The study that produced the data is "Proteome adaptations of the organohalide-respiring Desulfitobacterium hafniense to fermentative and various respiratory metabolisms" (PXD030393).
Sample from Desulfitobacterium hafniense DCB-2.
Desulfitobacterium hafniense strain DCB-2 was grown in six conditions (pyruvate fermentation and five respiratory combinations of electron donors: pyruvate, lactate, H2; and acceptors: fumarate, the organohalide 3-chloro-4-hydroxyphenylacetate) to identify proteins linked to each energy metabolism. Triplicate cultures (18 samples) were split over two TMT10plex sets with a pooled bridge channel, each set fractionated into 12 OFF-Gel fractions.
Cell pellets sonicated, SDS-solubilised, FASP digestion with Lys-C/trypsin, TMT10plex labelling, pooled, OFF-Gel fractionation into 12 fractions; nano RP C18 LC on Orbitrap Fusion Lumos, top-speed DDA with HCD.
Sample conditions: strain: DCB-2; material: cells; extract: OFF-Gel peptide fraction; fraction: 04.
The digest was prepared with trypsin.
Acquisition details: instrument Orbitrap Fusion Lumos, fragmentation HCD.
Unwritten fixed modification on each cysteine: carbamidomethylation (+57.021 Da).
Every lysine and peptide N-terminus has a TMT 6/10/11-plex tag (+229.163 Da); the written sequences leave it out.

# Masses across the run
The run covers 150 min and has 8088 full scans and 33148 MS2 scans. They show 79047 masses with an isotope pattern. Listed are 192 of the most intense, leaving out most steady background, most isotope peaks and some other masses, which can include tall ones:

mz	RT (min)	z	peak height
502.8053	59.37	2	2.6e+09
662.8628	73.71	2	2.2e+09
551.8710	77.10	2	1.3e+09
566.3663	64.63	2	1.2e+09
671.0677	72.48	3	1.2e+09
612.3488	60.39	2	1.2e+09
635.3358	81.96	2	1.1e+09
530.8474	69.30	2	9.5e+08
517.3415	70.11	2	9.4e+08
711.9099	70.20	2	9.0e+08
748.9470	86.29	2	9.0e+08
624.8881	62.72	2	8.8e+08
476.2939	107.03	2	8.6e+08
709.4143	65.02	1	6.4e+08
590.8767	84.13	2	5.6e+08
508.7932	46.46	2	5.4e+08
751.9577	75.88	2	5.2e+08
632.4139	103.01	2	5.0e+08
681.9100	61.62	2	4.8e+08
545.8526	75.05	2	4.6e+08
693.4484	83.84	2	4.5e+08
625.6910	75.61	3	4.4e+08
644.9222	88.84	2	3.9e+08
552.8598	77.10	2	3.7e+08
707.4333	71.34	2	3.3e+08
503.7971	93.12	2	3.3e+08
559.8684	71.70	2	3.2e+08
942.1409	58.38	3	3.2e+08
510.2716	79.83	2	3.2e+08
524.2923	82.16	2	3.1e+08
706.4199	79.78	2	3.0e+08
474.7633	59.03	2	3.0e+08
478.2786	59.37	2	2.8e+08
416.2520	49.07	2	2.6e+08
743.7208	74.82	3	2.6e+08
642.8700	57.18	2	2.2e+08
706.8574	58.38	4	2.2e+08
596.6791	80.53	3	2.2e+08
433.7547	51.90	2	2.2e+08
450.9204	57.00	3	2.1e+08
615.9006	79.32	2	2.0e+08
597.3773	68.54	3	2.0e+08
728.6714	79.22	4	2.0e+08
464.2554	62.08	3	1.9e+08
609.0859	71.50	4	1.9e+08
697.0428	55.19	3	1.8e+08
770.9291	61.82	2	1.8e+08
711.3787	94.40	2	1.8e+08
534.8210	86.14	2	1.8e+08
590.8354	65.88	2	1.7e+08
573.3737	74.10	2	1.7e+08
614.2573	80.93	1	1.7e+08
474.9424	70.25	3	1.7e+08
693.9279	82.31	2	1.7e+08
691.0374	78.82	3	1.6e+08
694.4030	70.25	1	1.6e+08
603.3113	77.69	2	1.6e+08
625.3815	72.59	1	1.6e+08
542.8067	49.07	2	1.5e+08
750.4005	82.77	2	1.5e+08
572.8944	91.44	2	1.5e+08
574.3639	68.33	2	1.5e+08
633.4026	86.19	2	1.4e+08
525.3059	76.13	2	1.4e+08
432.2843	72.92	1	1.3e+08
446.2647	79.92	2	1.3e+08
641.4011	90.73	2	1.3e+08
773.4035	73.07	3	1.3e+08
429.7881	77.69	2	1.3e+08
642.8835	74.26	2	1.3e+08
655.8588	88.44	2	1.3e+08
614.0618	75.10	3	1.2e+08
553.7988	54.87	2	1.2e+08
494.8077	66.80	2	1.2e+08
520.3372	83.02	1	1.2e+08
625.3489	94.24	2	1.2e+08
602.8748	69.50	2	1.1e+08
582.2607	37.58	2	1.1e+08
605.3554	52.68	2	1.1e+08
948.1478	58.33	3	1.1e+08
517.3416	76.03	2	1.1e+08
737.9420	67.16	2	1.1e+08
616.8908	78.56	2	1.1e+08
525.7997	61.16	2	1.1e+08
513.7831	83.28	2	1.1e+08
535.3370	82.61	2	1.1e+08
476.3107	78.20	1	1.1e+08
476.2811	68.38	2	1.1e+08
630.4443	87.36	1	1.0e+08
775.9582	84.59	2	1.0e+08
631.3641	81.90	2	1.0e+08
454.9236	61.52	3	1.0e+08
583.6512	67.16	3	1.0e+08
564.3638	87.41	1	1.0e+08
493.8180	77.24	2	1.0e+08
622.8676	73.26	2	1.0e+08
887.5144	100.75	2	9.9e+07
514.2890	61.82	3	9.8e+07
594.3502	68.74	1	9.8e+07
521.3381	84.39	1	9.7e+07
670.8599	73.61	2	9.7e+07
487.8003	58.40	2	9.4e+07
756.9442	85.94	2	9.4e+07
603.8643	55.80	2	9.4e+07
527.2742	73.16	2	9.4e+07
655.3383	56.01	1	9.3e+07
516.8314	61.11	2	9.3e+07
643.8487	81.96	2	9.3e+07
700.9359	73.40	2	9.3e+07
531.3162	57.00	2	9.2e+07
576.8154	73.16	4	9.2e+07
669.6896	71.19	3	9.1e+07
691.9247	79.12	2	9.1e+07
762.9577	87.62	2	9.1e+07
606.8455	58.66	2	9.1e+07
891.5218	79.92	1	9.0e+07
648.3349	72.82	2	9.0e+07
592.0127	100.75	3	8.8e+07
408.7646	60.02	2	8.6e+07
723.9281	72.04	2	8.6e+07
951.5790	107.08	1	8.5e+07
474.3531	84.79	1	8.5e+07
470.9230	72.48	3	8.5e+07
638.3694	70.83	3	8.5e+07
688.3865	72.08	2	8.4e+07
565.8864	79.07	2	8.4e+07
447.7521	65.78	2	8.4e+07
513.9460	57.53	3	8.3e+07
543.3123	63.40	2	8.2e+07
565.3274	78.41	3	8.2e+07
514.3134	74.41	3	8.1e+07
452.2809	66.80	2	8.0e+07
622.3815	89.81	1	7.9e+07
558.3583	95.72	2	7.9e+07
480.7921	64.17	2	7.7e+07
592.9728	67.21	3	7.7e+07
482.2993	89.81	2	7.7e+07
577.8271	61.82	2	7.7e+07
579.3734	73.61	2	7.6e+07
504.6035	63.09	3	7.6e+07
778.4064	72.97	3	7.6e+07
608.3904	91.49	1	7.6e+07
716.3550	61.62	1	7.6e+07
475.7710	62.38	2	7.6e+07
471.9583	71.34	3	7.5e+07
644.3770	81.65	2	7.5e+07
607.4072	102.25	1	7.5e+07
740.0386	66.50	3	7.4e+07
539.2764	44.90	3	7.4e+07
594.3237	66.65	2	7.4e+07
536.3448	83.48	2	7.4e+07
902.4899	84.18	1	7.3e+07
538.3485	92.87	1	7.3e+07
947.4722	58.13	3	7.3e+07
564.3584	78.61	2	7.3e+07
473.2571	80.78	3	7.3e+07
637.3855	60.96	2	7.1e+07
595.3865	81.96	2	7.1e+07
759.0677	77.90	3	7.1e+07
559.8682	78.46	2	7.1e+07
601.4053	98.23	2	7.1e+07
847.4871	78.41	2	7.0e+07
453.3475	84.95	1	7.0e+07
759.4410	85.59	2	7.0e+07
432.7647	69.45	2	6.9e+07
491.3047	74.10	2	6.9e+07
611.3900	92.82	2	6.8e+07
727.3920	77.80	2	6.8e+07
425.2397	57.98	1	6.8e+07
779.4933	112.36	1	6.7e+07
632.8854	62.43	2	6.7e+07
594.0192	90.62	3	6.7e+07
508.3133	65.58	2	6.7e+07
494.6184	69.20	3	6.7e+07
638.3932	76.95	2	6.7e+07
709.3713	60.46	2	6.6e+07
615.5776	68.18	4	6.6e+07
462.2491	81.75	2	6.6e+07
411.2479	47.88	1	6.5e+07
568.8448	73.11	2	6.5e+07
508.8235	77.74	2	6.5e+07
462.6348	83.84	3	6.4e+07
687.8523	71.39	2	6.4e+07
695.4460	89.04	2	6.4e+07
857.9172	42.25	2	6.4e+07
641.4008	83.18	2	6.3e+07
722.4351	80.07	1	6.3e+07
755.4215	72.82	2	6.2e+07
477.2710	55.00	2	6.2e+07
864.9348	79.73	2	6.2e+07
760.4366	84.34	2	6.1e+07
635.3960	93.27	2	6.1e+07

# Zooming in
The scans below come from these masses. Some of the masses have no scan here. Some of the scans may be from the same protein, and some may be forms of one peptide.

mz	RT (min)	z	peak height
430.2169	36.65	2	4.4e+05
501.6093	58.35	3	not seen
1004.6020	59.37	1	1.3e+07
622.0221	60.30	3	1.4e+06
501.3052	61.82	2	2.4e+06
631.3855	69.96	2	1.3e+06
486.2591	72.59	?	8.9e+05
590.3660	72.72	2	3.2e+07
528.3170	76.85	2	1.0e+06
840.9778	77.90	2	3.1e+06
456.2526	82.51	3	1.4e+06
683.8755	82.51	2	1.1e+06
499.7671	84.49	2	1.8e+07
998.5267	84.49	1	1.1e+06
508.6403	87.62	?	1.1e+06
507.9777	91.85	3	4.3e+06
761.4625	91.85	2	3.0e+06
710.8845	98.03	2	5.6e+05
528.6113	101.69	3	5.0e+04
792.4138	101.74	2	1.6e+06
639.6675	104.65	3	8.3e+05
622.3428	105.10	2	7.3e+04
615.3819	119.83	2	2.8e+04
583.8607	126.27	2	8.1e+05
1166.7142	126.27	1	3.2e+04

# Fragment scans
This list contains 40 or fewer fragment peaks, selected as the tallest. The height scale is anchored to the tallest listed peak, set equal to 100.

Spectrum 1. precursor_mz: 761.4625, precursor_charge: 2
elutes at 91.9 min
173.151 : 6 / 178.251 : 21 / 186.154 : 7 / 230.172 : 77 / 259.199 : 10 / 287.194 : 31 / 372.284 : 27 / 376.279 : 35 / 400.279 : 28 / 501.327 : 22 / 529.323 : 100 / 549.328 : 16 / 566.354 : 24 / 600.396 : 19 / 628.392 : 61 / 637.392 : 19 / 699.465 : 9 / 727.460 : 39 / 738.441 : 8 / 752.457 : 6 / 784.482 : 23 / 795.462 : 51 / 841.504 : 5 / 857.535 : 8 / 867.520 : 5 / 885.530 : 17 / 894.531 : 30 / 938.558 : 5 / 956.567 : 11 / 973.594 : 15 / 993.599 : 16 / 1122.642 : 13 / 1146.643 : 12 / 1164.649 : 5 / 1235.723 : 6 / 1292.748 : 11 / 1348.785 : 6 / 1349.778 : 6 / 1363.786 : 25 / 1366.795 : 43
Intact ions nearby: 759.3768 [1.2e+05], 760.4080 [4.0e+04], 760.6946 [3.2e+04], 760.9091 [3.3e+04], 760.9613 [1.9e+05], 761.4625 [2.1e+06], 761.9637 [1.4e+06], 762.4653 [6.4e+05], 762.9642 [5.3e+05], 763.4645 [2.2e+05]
ID: GIEVVGTAW(+3.99)K (fairly confident)
Assigned peaks:
173.151 : 6 [?] / 178.251 : 21 [?] / 186.154 : 7 [?] / 230.172 : 77 [intact tag] / 259.199 : 10 [a1] / 287.194 : 31 [b1] / 372.284 : 27 [a2] / 376.279 : 35 [y1] / 400.279 : 28 [b2] / 501.327 : 22 [a3] / 529.323 : 100 [b3] / 549.328 : 16 [y2-NH3] / 566.354 : 24 [y2] / 600.396 : 19 [a4] / 628.392 : 61 [b4] / 637.392 : 19 [y3] / 699.465 : 9 [a5] / 727.460 : 39 [b5] / 738.441 : 8 [y4] / 752.457 : 6 [precursor-H2O++] / 784.482 : 23 [b6] / 795.462 : 51 [y5] / 841.504 : 5 [?] / 857.535 : 8 [a7] / 867.520 : 5 [b7-H2O] / 885.530 : 17 [b7] / 894.531 : 30 [y6] / 938.558 : 5 [b8-H2O] / 956.567 : 11 [b8] / 973.594 : 15 [?] / 993.599 : 16 [y7] / 1122.642 : 13 [y8] / 1146.643 : 12 [b9] / 1164.649 : 5 [?] / 1235.723 : 6 [y9] / 1292.748 : 11 [?] / 1348.785 : 6 [?] / 1349.778 : 6 [?] / 1363.786 : 25 [?] / 1366.795 : 43 [?]

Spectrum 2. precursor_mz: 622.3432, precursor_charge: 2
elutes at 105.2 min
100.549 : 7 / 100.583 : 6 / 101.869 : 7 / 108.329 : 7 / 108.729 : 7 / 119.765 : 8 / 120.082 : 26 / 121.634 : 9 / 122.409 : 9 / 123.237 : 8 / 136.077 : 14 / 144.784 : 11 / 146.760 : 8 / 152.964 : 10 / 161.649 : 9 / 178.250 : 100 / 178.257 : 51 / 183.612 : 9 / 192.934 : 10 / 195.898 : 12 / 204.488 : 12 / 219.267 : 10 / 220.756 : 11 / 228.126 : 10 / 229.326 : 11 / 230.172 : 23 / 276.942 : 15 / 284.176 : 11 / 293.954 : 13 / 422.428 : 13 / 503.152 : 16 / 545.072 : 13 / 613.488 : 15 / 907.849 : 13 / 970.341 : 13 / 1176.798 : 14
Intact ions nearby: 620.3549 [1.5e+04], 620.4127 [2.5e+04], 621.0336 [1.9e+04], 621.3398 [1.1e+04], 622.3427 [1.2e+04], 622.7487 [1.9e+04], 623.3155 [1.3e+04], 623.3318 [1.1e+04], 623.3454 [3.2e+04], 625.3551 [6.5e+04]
ID: no reliable match

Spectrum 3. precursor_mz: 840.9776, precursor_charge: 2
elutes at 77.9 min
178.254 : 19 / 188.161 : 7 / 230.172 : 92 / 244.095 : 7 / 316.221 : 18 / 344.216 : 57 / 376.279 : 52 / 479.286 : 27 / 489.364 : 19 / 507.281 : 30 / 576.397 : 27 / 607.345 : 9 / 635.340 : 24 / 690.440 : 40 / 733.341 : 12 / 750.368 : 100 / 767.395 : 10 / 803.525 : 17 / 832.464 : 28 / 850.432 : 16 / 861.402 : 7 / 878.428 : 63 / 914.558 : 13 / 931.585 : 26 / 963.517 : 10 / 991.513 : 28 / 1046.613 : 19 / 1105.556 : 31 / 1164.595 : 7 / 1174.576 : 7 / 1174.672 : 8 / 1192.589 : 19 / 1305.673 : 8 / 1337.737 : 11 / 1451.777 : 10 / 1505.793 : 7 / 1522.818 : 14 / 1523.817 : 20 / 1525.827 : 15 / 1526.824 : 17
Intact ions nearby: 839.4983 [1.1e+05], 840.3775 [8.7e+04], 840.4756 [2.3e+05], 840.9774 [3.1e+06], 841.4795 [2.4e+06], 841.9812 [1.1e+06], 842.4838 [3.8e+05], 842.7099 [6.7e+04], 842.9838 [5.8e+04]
ID: NYQDQINSLK (confident)
Assigned peaks:
178.254 : 19 [?] / 188.161 : 7 [?] / 230.172 : 92 [intact tag] / 244.095 : 7 [internal QD] / 316.221 : 18 [a1] / 344.216 : 57 [b1] / 376.279 : 52 [y1] / 479.286 : 27 [a2] / 489.364 : 19 [y2] / 507.281 : 30 [b2] / 576.397 : 27 [y3] / 607.345 : 9 [a3] / 635.340 : 24 [b3] / 690.440 : 40 [y4] / 733.341 : 12 [b4-NH3] / 750.368 : 100 [b4] / 767.395 : 10 [?] / 803.525 : 17 [y5] / 832.464 : 28 [precursor-NH3++] / 850.432 : 16 [a5] / 861.402 : 7 [b5-NH3] / 878.428 : 63 [b5] / 914.558 : 13 [y6-NH3] / 931.585 : 26 [y6] / 963.517 : 10 [a6] / 991.513 : 28 [b6] / 1046.613 : 19 [y7] / 1105.556 : 31 [b7] / 1164.595 : 7 [a8] / 1174.576 : 7 [b8-H2O] / 1174.672 : 8 [y8] / 1192.589 : 19 [b8] / 1305.673 : 8 [b9] / 1337.737 : 11 [y9] / 1451.777 : 10 [?] / 1505.793 : 7 [?] / 1522.818 : 14 [?] / 1523.817 : 20 [?] / 1525.827 : 15 [?] / 1526.824 : 17 [?]

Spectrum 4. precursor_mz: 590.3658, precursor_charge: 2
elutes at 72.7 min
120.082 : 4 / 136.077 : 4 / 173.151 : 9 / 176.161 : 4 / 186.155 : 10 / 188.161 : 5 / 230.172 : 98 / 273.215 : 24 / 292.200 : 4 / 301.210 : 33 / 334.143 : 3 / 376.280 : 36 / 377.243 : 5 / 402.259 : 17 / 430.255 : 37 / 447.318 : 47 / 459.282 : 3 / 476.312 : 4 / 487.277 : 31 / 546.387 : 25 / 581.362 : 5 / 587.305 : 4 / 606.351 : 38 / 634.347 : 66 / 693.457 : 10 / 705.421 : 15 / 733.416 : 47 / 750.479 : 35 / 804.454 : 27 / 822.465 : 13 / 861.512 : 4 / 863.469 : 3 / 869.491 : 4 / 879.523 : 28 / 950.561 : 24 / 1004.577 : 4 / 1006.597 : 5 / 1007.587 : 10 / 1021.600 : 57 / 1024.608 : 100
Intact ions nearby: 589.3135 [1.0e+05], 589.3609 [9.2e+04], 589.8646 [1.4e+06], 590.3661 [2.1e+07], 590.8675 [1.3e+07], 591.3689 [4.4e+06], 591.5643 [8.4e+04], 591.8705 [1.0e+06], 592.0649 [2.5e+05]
ID: AEGFVAK (confident)
Assigned peaks:
120.082 : 4 [F immonium] / 136.077 : 4 [?] / 173.151 : 9 [?] / 176.161 : 4 [?] / 186.155 : 10 [?] / 188.161 : 5 [?] / 230.172 : 98 [intact tag] / 273.215 : 24 [a1] / 292.200 : 4 [?] / 301.210 : 33 [b1] / 334.143 : 3 [internal EGF] / 376.280 : 36 [y1] / 377.243 : 5 [?] / 402.259 : 17 [a2] / 430.255 : 37 [b2] / 447.318 : 47 [y2] / 459.282 : 3 [a3] / 476.312 : 4 [?] / 487.277 : 31 [b3] / 546.387 : 25 [y3] / 581.362 : 5 [precursor-H2O++] / 587.305 : 4 [?] / 606.351 : 38 [a4] / 634.347 : 66 [b4] / 693.457 : 10 [y4] / 705.421 : 15 [a5] / 733.416 : 47 [b5] / 750.479 : 35 [y5] / 804.454 : 27 [b6] / 822.465 : 13 [?] / 861.512 : 4 [y6-H2O] / 863.469 : 3 [?] / 869.491 : 4 [?] / 879.523 : 28 [y6] / 950.561 : 24 [?] / 1004.577 : 4 [?] / 1006.597 : 5 [?] / 1007.587 : 10 [?] / 1021.600 : 57 [?] / 1024.608 : 100 [?]

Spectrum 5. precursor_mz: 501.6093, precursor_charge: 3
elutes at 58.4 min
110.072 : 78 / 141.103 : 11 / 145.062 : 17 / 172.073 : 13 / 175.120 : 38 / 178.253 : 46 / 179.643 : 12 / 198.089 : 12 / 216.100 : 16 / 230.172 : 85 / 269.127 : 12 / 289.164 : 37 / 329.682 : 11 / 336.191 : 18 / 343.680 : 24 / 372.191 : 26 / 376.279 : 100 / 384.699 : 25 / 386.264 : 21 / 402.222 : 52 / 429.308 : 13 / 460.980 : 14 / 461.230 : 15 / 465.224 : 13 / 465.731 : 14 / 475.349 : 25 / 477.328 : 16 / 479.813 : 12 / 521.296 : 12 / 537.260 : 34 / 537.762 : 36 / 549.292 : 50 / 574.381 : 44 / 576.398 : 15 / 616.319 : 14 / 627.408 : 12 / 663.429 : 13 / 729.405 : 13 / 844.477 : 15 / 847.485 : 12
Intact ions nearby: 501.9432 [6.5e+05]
ID: GDFHGADPTK (confident)
Assigned peaks:
110.072 : 78 [H immonium] / 141.103 : 11 [?] / 145.062 : 17 [?] / 172.073 : 13 [?] / 175.120 : 38 [?] / 178.253 : 46 [?] / 179.643 : 12 [?] / 198.089 : 12 [?] / 216.100 : 16 [?] / 230.172 : 85 [intact tag] / 269.127 : 12 [?] / 289.164 : 37 [?] / 329.682 : 11 [?] / 336.191 : 18 [?] / 343.680 : 24 [b4++] / 372.191 : 26 [b5++] / 376.279 : 100 [y1] / 384.699 : 25 [?] / 386.264 : 21 [?] / 402.222 : 52 [b2] / 429.308 : 13 [?] / 460.980 : 14 [?] / 461.230 : 15 [?] / 465.224 : 13 [b7++] / 465.731 : 14 [b7++ isotope] / 475.349 : 25 [?] / 477.328 : 16 [y2] / 479.813 : 12 [?] / 521.296 : 12 [a3] / 537.260 : 34 [?] / 537.762 : 36 [?] / 549.292 : 50 [b3] / 574.381 : 44 [y3] / 576.398 : 15 [?] / 616.319 : 14 [?] / 627.408 : 12 [?] / 663.429 : 13 [?] / 729.405 : 13 [?] / 844.477 : 15 [?] / 847.485 : 12 [?]

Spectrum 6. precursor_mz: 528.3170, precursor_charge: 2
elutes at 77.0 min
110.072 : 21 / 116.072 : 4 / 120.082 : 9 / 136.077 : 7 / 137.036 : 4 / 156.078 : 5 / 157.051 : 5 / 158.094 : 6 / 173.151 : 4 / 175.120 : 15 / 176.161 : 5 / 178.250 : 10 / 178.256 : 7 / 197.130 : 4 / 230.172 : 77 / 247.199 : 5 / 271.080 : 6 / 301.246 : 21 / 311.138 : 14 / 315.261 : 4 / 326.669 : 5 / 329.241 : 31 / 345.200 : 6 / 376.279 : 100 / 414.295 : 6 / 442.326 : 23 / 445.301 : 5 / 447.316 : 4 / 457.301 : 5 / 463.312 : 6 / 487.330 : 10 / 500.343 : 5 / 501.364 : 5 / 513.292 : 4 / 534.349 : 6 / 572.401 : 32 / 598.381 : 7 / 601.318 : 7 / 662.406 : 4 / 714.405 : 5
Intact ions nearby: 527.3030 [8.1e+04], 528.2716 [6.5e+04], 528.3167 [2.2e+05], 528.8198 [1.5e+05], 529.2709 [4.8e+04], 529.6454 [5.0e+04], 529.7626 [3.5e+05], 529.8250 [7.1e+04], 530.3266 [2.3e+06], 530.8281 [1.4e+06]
ID: none found

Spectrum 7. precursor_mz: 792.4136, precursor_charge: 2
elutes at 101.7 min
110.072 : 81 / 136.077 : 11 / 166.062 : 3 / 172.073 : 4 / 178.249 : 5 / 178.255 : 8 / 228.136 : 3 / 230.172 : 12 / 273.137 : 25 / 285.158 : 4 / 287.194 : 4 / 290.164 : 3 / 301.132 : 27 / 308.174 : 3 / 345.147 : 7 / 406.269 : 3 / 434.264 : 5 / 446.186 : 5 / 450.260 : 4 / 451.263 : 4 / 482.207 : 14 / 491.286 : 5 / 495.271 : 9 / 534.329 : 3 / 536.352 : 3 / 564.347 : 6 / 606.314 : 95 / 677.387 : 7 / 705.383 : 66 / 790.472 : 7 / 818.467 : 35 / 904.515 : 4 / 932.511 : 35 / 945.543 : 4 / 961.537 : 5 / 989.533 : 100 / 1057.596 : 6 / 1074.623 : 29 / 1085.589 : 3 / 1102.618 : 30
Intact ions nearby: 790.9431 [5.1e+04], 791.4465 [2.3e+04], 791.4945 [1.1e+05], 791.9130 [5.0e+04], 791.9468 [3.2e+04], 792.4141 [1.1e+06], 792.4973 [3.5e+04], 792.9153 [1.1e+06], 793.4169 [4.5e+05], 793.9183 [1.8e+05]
ID: GFGDVINGIHYY (confident)
Assigned peaks:
110.072 : 81 [H immonium] / 136.077 : 11 [Y immonium] / 166.062 : 3 [?] / 172.073 : 4 [internal NG] / 178.249 : 5 [?] / 178.255 : 8 [?] / 228.136 : 3 [internal IN] / 230.172 : 12 [intact tag] / 273.137 : 25 [internal HY-CO] / 285.158 : 4 [internal ING] / 287.194 : 4 [b1] / 290.164 : 3 [?] / 301.132 : 27 [internal HY] / 308.174 : 3 [internal GIH] / 345.147 : 7 [y2] / 406.269 : 3 [a2] / 434.264 : 5 [b2] / 446.186 : 5 [?] / 450.260 : 4 [?] / 451.263 : 4 [?] / 482.207 : 14 [y3] / 491.286 : 5 [b3] / 495.271 : 9 [?] / 534.329 : 3 [?] / 536.352 : 3 [?] / 564.347 : 6 [?] / 606.314 : 95 [b4] / 677.387 : 7 [a5] / 705.383 : 66 [b5] / 790.472 : 7 [a6] / 818.467 : 35 [b6] / 904.515 : 4 [a7] / 932.511 : 35 [b7] / 945.543 : 4 [?] / 961.537 : 5 [a8] / 989.533 : 100 [b8] / 1057.596 : 6 [?] / 1074.623 : 29 [a9] / 1085.589 : 3 [b9-NH3] / 1102.618 : 30 [b9]

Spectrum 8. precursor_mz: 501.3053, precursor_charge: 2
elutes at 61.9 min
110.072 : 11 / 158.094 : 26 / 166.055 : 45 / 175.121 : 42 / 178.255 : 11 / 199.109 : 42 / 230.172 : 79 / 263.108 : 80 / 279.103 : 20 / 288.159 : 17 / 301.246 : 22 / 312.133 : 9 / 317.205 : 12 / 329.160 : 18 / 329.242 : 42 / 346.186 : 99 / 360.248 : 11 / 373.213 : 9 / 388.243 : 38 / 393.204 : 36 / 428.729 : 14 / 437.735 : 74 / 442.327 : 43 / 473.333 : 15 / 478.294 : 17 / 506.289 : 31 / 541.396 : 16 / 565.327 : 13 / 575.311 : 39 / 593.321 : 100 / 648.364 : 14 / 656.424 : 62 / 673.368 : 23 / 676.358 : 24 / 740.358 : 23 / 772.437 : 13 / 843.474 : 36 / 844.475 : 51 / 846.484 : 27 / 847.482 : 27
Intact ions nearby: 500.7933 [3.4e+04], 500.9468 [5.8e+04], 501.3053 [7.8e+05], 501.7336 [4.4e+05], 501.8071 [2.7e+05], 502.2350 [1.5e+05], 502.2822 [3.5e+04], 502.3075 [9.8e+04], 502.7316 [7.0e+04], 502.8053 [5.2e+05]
ID: VLVDNGR (confident)
Assigned peaks:
110.072 : 11 [?] / 158.094 : 26 [y1-NH3] / 166.055 : 45 [?] / 175.121 : 42 [y1] / 178.255 : 11 [?] / 199.109 : 42 [?] / 230.172 : 79 [intact tag] / 263.108 : 80 [?] / 279.103 : 20 [?] / 288.159 : 17 [?] / 301.246 : 22 [a1] / 312.133 : 9 [?] / 317.205 : 12 [?] / 329.160 : 18 [y3-NH3] / 329.242 : 42 [b1] / 346.186 : 99 [y3] / 360.248 : 11 [?] / 373.213 : 9 [?] / 388.243 : 38 [?] / 393.204 : 36 [?] / 428.729 : 14 [?] / 437.735 : 74 [?] / 442.327 : 43 [b2] / 473.333 : 15 [?] / 478.294 : 17 [?] / 506.289 : 31 [?] / 541.396 : 16 [b3] / 565.327 : 13 [?] / 575.311 : 39 [?] / 593.321 : 100 [?] / 648.364 : 14 [?] / 656.424 : 62 [b4] / 673.368 : 23 [y6] / 676.358 : 24 [?] / 740.358 : 23 [?] / 772.437 : 13 [?] / 843.474 : 36 [?] / 844.475 : 51 [?] / 846.484 : 27 [?] / 847.482 : 27 [?]

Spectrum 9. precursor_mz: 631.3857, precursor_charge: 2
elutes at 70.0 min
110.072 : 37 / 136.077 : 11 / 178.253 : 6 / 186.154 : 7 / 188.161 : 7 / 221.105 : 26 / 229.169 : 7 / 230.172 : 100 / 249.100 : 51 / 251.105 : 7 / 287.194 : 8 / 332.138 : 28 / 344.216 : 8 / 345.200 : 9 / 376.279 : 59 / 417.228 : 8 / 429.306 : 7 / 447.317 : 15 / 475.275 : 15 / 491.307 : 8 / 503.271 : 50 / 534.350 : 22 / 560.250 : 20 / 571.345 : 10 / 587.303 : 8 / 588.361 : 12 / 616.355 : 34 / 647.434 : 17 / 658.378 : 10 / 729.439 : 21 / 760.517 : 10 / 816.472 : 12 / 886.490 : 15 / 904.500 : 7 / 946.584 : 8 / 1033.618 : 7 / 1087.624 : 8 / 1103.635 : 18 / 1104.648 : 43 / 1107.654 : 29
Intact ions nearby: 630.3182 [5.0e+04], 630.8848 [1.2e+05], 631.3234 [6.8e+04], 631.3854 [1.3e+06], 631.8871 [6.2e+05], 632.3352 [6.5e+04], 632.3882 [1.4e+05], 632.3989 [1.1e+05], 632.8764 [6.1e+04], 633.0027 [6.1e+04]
ID: GGLNSIDK (fairly confident)
Assigned peaks:
110.072 : 37 [?] / 136.077 : 11 [?] / 178.253 : 6 [?] / 186.154 : 7 [?] / 188.161 : 7 [?] / 221.105 : 26 [?] / 229.169 : 7 [?] / 230.172 : 100 [intact tag] / 249.100 : 51 [?] / 251.105 : 7 [?] / 287.194 : 8 [b1] / 332.138 : 28 [?] / 344.216 : 8 [b2] / 345.200 : 9 [?] / 376.279 : 59 [y1] / 417.228 : 8 [?] / 429.306 : 7 [a3] / 447.317 : 15 [?] / 475.275 : 15 [?] / 491.307 : 8 [y2] / 503.271 : 50 [?] / 534.350 : 22 [?] / 560.250 : 20 [?] / 571.345 : 10 [b4] / 587.303 : 8 [?] / 588.361 : 12 [?] / 616.355 : 34 [?] / 647.434 : 17 [?] / 658.378 : 10 [b5] / 729.439 : 21 [?] / 760.517 : 10 [?] / 816.472 : 12 [?] / 886.490 : 15 [b7] / 904.500 : 7 [?] / 946.584 : 8 [?] / 1033.618 : 7 [?] / 1087.624 : 8 [?] / 1103.635 : 18 [?] / 1104.648 : 43 [?] / 1107.654 : 29 [?]

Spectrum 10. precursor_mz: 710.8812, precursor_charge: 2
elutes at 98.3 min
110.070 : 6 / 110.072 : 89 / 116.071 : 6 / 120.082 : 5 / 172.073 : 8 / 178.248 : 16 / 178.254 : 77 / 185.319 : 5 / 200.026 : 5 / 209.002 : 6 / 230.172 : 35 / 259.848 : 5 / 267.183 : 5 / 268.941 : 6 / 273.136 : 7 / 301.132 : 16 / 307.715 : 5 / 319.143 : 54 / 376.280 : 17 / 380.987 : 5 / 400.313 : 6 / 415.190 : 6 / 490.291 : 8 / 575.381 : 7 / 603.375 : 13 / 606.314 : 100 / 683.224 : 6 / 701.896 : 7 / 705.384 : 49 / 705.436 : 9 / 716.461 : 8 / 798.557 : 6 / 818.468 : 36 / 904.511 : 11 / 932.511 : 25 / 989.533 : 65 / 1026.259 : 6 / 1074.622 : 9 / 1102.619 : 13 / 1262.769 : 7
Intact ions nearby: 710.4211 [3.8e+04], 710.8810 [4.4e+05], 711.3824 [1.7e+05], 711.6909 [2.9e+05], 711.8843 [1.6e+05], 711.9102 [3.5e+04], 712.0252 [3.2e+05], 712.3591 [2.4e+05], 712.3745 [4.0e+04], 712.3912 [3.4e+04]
Relative to scan 7, the neutral mass is about 163.06 Da lighter. Shared peaks include that scan's b4, b5, b6, b7, b8 and b9. Shifted by that mass: that scan's y3 to 319.143 (y2 here).
ID: GFGDVINGIHY (confident)
Assigned peaks:
110.070 : 6 [?] / 110.072 : 89 [H immonium] / 116.071 : 6 [?] / 120.082 : 5 [F immonium] / 172.073 : 8 [internal NG] / 178.248 : 16 [?] / 178.254 : 77 [?] / 185.319 : 5 [?] / 200.026 : 5 [?] / 209.002 : 6 [?] / 230.172 : 35 [intact tag] / 259.848 : 5 [?] / 267.183 : 5 [?] / 268.941 : 6 [?] / 273.136 : 7 [?] / 301.132 : 16 [y2-H2O] / 307.715 : 5 [?] / 319.143 : 54 [y2] / 376.280 : 17 [?] / 380.987 : 5 [?] / 400.313 : 6 [?] / 415.190 : 6 [?] / 490.291 : 8 [?] / 575.381 : 7 [?] / 603.375 : 13 [?] / 606.314 : 100 [b4] / 683.224 : 6 [?] / 701.896 : 7 [?] / 705.384 : 49 [b5] / 705.436 : 9 [?] / 716.461 : 8 [?] / 798.557 : 6 [?] / 818.468 : 36 [b6] / 904.511 : 11 [a7] / 932.511 : 25 [b7] / 989.533 : 65 [b8] / 1026.259 : 6 [?] / 1074.622 : 9 [a9] / 1102.619 : 13 [b9] / 1262.769 : 7 [?]

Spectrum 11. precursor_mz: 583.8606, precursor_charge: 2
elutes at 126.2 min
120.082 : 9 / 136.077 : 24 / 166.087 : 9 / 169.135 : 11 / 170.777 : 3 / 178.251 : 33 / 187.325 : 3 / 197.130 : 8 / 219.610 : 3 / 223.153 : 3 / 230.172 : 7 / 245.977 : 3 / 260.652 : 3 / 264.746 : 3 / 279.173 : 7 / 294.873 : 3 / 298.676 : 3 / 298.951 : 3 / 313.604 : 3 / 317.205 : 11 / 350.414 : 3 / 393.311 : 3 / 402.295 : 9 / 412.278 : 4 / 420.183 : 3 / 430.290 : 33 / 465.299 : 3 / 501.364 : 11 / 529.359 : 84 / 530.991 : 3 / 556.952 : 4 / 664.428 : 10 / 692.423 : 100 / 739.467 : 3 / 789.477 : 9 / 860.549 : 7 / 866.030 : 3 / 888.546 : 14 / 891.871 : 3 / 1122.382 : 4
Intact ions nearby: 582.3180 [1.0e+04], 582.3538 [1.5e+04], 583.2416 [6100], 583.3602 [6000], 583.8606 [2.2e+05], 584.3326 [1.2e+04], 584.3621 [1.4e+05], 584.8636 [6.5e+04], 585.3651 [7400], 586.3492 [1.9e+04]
ID: SLVYPVLF (confident)
Assigned peaks:
120.082 : 9 [F immonium] / 136.077 : 24 [Y immonium] / 166.087 : 9 [y1] / 169.135 : 11 [internal PV-CO] / 170.777 : 3 [?] / 178.251 : 33 [?] / 187.325 : 3 [?] / 197.130 : 8 [internal PV] / 219.610 : 3 [?] / 223.153 : 3 [?] / 230.172 : 7 [intact tag] / 245.977 : 3 [?] / 260.652 : 3 [?] / 264.746 : 3 [?] / 279.173 : 7 [y2] / 294.873 : 3 [?] / 298.676 : 3 [?] / 298.951 : 3 [?] / 313.604 : 3 [?] / 317.205 : 11 [b1] / 350.414 : 3 [?] / 393.311 : 3 [?] / 402.295 : 9 [a2] / 412.278 : 4 [b2-H2O] / 420.183 : 3 [?] / 430.290 : 33 [b2] / 465.299 : 3 [?] / 501.364 : 11 [a3] / 529.359 : 84 [b3] / 530.991 : 3 [?] / 556.952 : 4 [?] / 664.428 : 10 [a4] / 692.423 : 100 [b4] / 739.467 : 3 [?] / 789.477 : 9 [b5] / 860.549 : 7 [a6] / 866.030 : 3 [?] / 888.546 : 14 [b6] / 891.871 : 3 [?] / 1122.382 : 4 [?]

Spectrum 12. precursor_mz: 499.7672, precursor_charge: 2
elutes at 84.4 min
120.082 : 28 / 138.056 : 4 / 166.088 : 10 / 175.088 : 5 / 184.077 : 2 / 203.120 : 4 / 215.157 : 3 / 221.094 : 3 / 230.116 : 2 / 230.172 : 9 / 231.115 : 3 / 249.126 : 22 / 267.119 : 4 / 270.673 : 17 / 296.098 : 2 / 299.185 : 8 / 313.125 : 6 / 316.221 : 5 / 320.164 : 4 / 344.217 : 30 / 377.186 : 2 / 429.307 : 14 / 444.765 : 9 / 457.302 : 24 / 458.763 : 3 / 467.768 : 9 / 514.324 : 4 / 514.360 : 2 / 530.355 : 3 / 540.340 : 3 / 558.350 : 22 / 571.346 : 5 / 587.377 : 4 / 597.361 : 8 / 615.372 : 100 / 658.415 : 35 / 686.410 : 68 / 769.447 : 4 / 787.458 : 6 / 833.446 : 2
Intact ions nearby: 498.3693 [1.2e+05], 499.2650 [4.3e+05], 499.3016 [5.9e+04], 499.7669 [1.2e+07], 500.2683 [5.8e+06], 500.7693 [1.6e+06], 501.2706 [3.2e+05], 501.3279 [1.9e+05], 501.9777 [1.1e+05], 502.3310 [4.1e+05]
ID: NITGAM(+15.99)F (confident)
Assigned peaks:
120.082 : 28 [F immonium] / 138.056 : 4 [?] / 166.088 : 10 [y1] / 175.088 : 5 [?] / 184.077 : 2 [?] / 203.120 : 4 [?] / 215.157 : 3 [?] / 221.094 : 3 [?] / 230.116 : 2 [internal TGA] / 230.172 : 9 [intact tag] / 231.115 : 3 [?] / 249.126 : 22 [y2-CH4SO] / 267.119 : 4 [?] / 270.673 : 17 [?] / 296.098 : 2 [?] / 299.185 : 8 [?] / 313.125 : 6 [y2] / 316.221 : 5 [a1] / 320.164 : 4 [y3-CH4SO] / 344.217 : 30 [b1] / 377.186 : 2 [y4-CH4SO] / 429.307 : 14 [a2] / 444.765 : 9 [?] / 457.302 : 24 [b2] / 458.763 : 3 [?] / 467.768 : 9 [precursor-CH4SO++] / 514.324 : 4 [?] / 514.360 : 2 [?] / 530.355 : 3 [a3] / 540.340 : 3 [b3-H2O] / 558.350 : 22 [b3] / 571.346 : 5 [?] / 587.377 : 4 [a4] / 597.361 : 8 [b4-H2O] / 615.372 : 100 [b4] / 658.415 : 35 [a5] / 686.410 : 68 [b5] / 769.447 : 4 [b6-CH4SO] / 787.458 : 6 [?] / 833.446 : 2 [b6]

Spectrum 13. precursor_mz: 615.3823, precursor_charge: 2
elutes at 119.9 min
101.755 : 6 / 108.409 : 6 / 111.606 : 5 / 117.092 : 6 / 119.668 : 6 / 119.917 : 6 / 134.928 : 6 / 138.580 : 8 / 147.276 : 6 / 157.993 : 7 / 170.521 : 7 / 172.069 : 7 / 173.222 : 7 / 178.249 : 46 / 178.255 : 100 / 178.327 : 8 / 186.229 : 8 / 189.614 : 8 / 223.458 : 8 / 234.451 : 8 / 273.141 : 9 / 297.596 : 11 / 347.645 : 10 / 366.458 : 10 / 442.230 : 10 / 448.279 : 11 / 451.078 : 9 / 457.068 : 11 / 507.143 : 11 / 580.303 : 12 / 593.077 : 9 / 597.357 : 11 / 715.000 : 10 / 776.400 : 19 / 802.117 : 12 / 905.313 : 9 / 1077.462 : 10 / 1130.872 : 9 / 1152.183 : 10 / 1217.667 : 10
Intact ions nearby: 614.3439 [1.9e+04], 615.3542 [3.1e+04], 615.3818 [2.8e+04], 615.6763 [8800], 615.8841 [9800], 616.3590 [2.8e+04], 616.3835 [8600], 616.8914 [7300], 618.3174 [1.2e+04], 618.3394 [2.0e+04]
ID: unknown

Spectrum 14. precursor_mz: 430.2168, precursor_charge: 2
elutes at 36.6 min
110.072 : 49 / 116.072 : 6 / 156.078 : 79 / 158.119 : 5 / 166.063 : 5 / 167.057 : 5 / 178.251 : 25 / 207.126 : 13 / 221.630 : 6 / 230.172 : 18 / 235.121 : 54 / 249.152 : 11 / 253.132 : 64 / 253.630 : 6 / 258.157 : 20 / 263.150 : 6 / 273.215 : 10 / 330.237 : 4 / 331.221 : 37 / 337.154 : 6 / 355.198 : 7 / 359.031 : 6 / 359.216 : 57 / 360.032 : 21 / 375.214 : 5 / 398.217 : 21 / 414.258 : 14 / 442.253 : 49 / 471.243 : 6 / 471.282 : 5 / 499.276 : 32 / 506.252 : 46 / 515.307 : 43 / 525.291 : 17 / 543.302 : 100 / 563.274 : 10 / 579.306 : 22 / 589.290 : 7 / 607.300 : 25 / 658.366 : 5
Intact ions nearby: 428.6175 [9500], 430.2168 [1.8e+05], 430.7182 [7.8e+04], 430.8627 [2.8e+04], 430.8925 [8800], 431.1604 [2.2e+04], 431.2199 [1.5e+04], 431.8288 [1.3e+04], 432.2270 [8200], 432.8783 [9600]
ID: none found

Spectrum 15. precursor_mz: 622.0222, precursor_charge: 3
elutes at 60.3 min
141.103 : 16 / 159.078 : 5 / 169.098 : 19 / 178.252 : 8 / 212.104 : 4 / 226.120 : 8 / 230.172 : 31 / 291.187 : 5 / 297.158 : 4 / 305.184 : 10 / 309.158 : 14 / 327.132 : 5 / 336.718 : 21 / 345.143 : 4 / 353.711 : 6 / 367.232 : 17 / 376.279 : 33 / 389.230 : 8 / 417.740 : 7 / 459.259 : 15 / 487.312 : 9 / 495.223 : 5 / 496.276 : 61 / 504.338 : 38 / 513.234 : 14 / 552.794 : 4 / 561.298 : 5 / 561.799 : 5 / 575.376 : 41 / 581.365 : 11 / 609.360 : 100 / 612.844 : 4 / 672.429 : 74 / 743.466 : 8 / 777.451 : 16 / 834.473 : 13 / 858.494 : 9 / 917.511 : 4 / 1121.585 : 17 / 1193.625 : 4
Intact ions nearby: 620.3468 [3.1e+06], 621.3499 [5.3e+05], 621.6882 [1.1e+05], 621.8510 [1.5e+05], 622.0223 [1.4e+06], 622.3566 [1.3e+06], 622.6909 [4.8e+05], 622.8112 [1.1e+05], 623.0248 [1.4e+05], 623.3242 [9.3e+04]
ID: HELPAGTADAPAQK (confident)
Assigned peaks:
141.103 : 16 [internal PA-CO] / 159.078 : 5 [internal GT] / 169.098 : 19 [internal PA] / 178.252 : 8 [?] / 212.104 : 4 [?] / 226.120 : 8 [internal PAG] / 230.172 : 31 [intact tag] / 291.187 : 5 [?] / 297.158 : 4 [internal PAQ] / 305.184 : 10 [b3++] / 309.158 : 14 [?] / 327.132 : 5 [?] / 336.718 : 21 [y4++] / 345.143 : 4 [internal GTAD] / 353.711 : 6 [b4++] / 367.232 : 17 [b1] / 376.279 : 33 [y1] / 389.230 : 8 [b5++] / 417.740 : 7 [b6++] / 459.259 : 15 [b7-H2O++] / 487.312 : 9 [y2-NH3] / 495.223 : 5 [?] / 496.276 : 61 [b2] / 504.338 : 38 [y2] / 513.234 : 14 [internal PAGTAD] / 552.794 : 4 [?] / 561.298 : 5 [b9++] / 561.799 : 5 [b9++ isotope] / 575.376 : 41 [y3] / 581.365 : 11 [a3] / 609.360 : 100 [b3] / 612.844 : 4 [?] / 672.429 : 74 [y4] / 743.466 : 8 [y5] / 777.451 : 16 [b5] / 834.473 : 13 [b6] / 858.494 : 9 [y6] / 917.511 : 4 [b7-H2O] / 1121.585 : 17 [b9] / 1193.625 : 4 [?]

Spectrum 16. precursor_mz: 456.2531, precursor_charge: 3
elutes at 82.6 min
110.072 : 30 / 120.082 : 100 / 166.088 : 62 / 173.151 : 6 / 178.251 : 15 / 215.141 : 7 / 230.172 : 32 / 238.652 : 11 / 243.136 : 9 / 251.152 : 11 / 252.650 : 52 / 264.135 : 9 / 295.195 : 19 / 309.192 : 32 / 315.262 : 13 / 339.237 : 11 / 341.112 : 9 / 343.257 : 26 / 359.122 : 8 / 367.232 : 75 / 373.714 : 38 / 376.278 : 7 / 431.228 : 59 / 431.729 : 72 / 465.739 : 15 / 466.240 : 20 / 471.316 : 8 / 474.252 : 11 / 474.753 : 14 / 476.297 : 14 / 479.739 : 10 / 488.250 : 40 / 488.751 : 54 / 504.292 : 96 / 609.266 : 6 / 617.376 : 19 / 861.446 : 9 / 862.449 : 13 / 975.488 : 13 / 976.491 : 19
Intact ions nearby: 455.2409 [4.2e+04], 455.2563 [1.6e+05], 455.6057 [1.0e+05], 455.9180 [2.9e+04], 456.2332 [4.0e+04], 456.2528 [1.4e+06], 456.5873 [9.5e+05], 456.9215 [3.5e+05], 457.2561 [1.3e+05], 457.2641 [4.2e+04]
ID: HHLEDNILF (confident)
Assigned peaks:
110.072 : 30 [H immonium] / 120.082 : 100 [F immonium] / 166.088 : 62 [y1] / 173.151 : 6 [?] / 178.251 : 15 [?] / 215.141 : 7 [internal LE-CO] / 230.172 : 32 [intact tag] / 238.652 : 11 [?] / 243.136 : 9 [internal LE] / 251.152 : 11 [internal HL] / 252.650 : 52 [b2++] / 264.135 : 9 [?] / 295.195 : 19 [?] / 309.192 : 32 [b3++] / 315.262 : 13 [?] / 339.237 : 11 [a1] / 341.112 : 9 [internal EDN-H2O] / 343.257 : 26 [?] / 359.122 : 8 [internal EDN] / 367.232 : 75 [b1] / 373.714 : 38 [b4++] / 376.278 : 7 [?] / 431.228 : 59 [b5++] / 431.729 : 72 [?] / 465.739 : 15 [?] / 466.240 : 20 [?] / 471.316 : 8 [?] / 474.252 : 11 [?] / 474.753 : 14 [?] / 476.297 : 14 [a2] / 479.739 : 10 [b6-NH3++] / 488.250 : 40 [b6++] / 488.751 : 54 [?] / 504.292 : 96 [b2] / 609.266 : 6 [?] / 617.376 : 19 [b3] / 861.446 : 9 [b5] / 862.449 : 13 [?] / 975.488 : 13 [b6] / 976.491 : 19 [?]

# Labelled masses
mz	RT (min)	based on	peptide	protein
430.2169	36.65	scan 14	not assigned	-
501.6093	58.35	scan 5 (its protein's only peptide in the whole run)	GDFHGADPTK	P-type Ca(2+) transporter (B8FSE2) (rests on one peptide)
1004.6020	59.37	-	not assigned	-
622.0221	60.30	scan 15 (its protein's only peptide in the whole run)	HELPAGTADAPAQK	Major facilitator superfamily MFS_1 (B8FW99) (rests on one peptide)
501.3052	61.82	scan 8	VLVDNGR	Beta-lactamase domain protein (B8FX93)
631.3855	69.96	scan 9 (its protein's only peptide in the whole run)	GGLNSIDK	Polar amino acid ABC transporter, inner membrane subunit (B8FZN1) (rests on one peptide)
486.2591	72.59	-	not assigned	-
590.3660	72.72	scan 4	AEGFVAK	DSY3155
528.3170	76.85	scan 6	not assigned	-
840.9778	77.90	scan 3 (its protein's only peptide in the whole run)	NYQDQINSLK	Tetratricopeptide TPR_2 repeat protein (B8G0H5) (rests on one peptide)
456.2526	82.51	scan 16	HHLEDNILF	Glycosyl transferase group 1 (B8FWJ9)
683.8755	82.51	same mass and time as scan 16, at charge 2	HHLEDNILF	Glycosyl transferase group 1 (B8FWJ9)
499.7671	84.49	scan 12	NITGAM(+15.99)F	DSY3155
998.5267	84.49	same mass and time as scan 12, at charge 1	NITGAM(+15.99)F	DSY3155
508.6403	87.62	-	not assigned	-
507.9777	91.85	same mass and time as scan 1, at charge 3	GIEVVGTAW(+3.99)K	DSY3155
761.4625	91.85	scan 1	GIEVVGTAW(+3.99)K	DSY3155
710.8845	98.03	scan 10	GFGDVINGIHY	Superfamily I DNA/RNA helicase (B8FV53)
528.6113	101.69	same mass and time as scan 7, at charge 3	GFGDVINGIHYY	Superfamily I DNA/RNA helicase (B8FV53)
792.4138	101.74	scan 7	GFGDVINGIHYY	Superfamily I DNA/RNA helicase (B8FV53)
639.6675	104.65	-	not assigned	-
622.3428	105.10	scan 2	not assigned	-
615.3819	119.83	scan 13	not assigned	-
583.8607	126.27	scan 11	SLVYPVLF	Superfamily I DNA/RNA helicase (B8FV53)
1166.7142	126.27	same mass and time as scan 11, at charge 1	SLVYPVLF	Superfamily I DNA/RNA helicase (B8FV53)

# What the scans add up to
- Scans 1, 4 and 12: 3 peptides of Corrinoid protein DSY3155 (DSY3155, Q24SP8). These scans cover residues 46-55, 111-117 and 133-139 of its 216 residues.
- Scans 7, 10 and 11: 3 peptides of Superfamily I DNA/RNA helicase (Dhaf_0634, B8FV53). These scans cover residues 191-198 and 752-763 of its 1584 residues.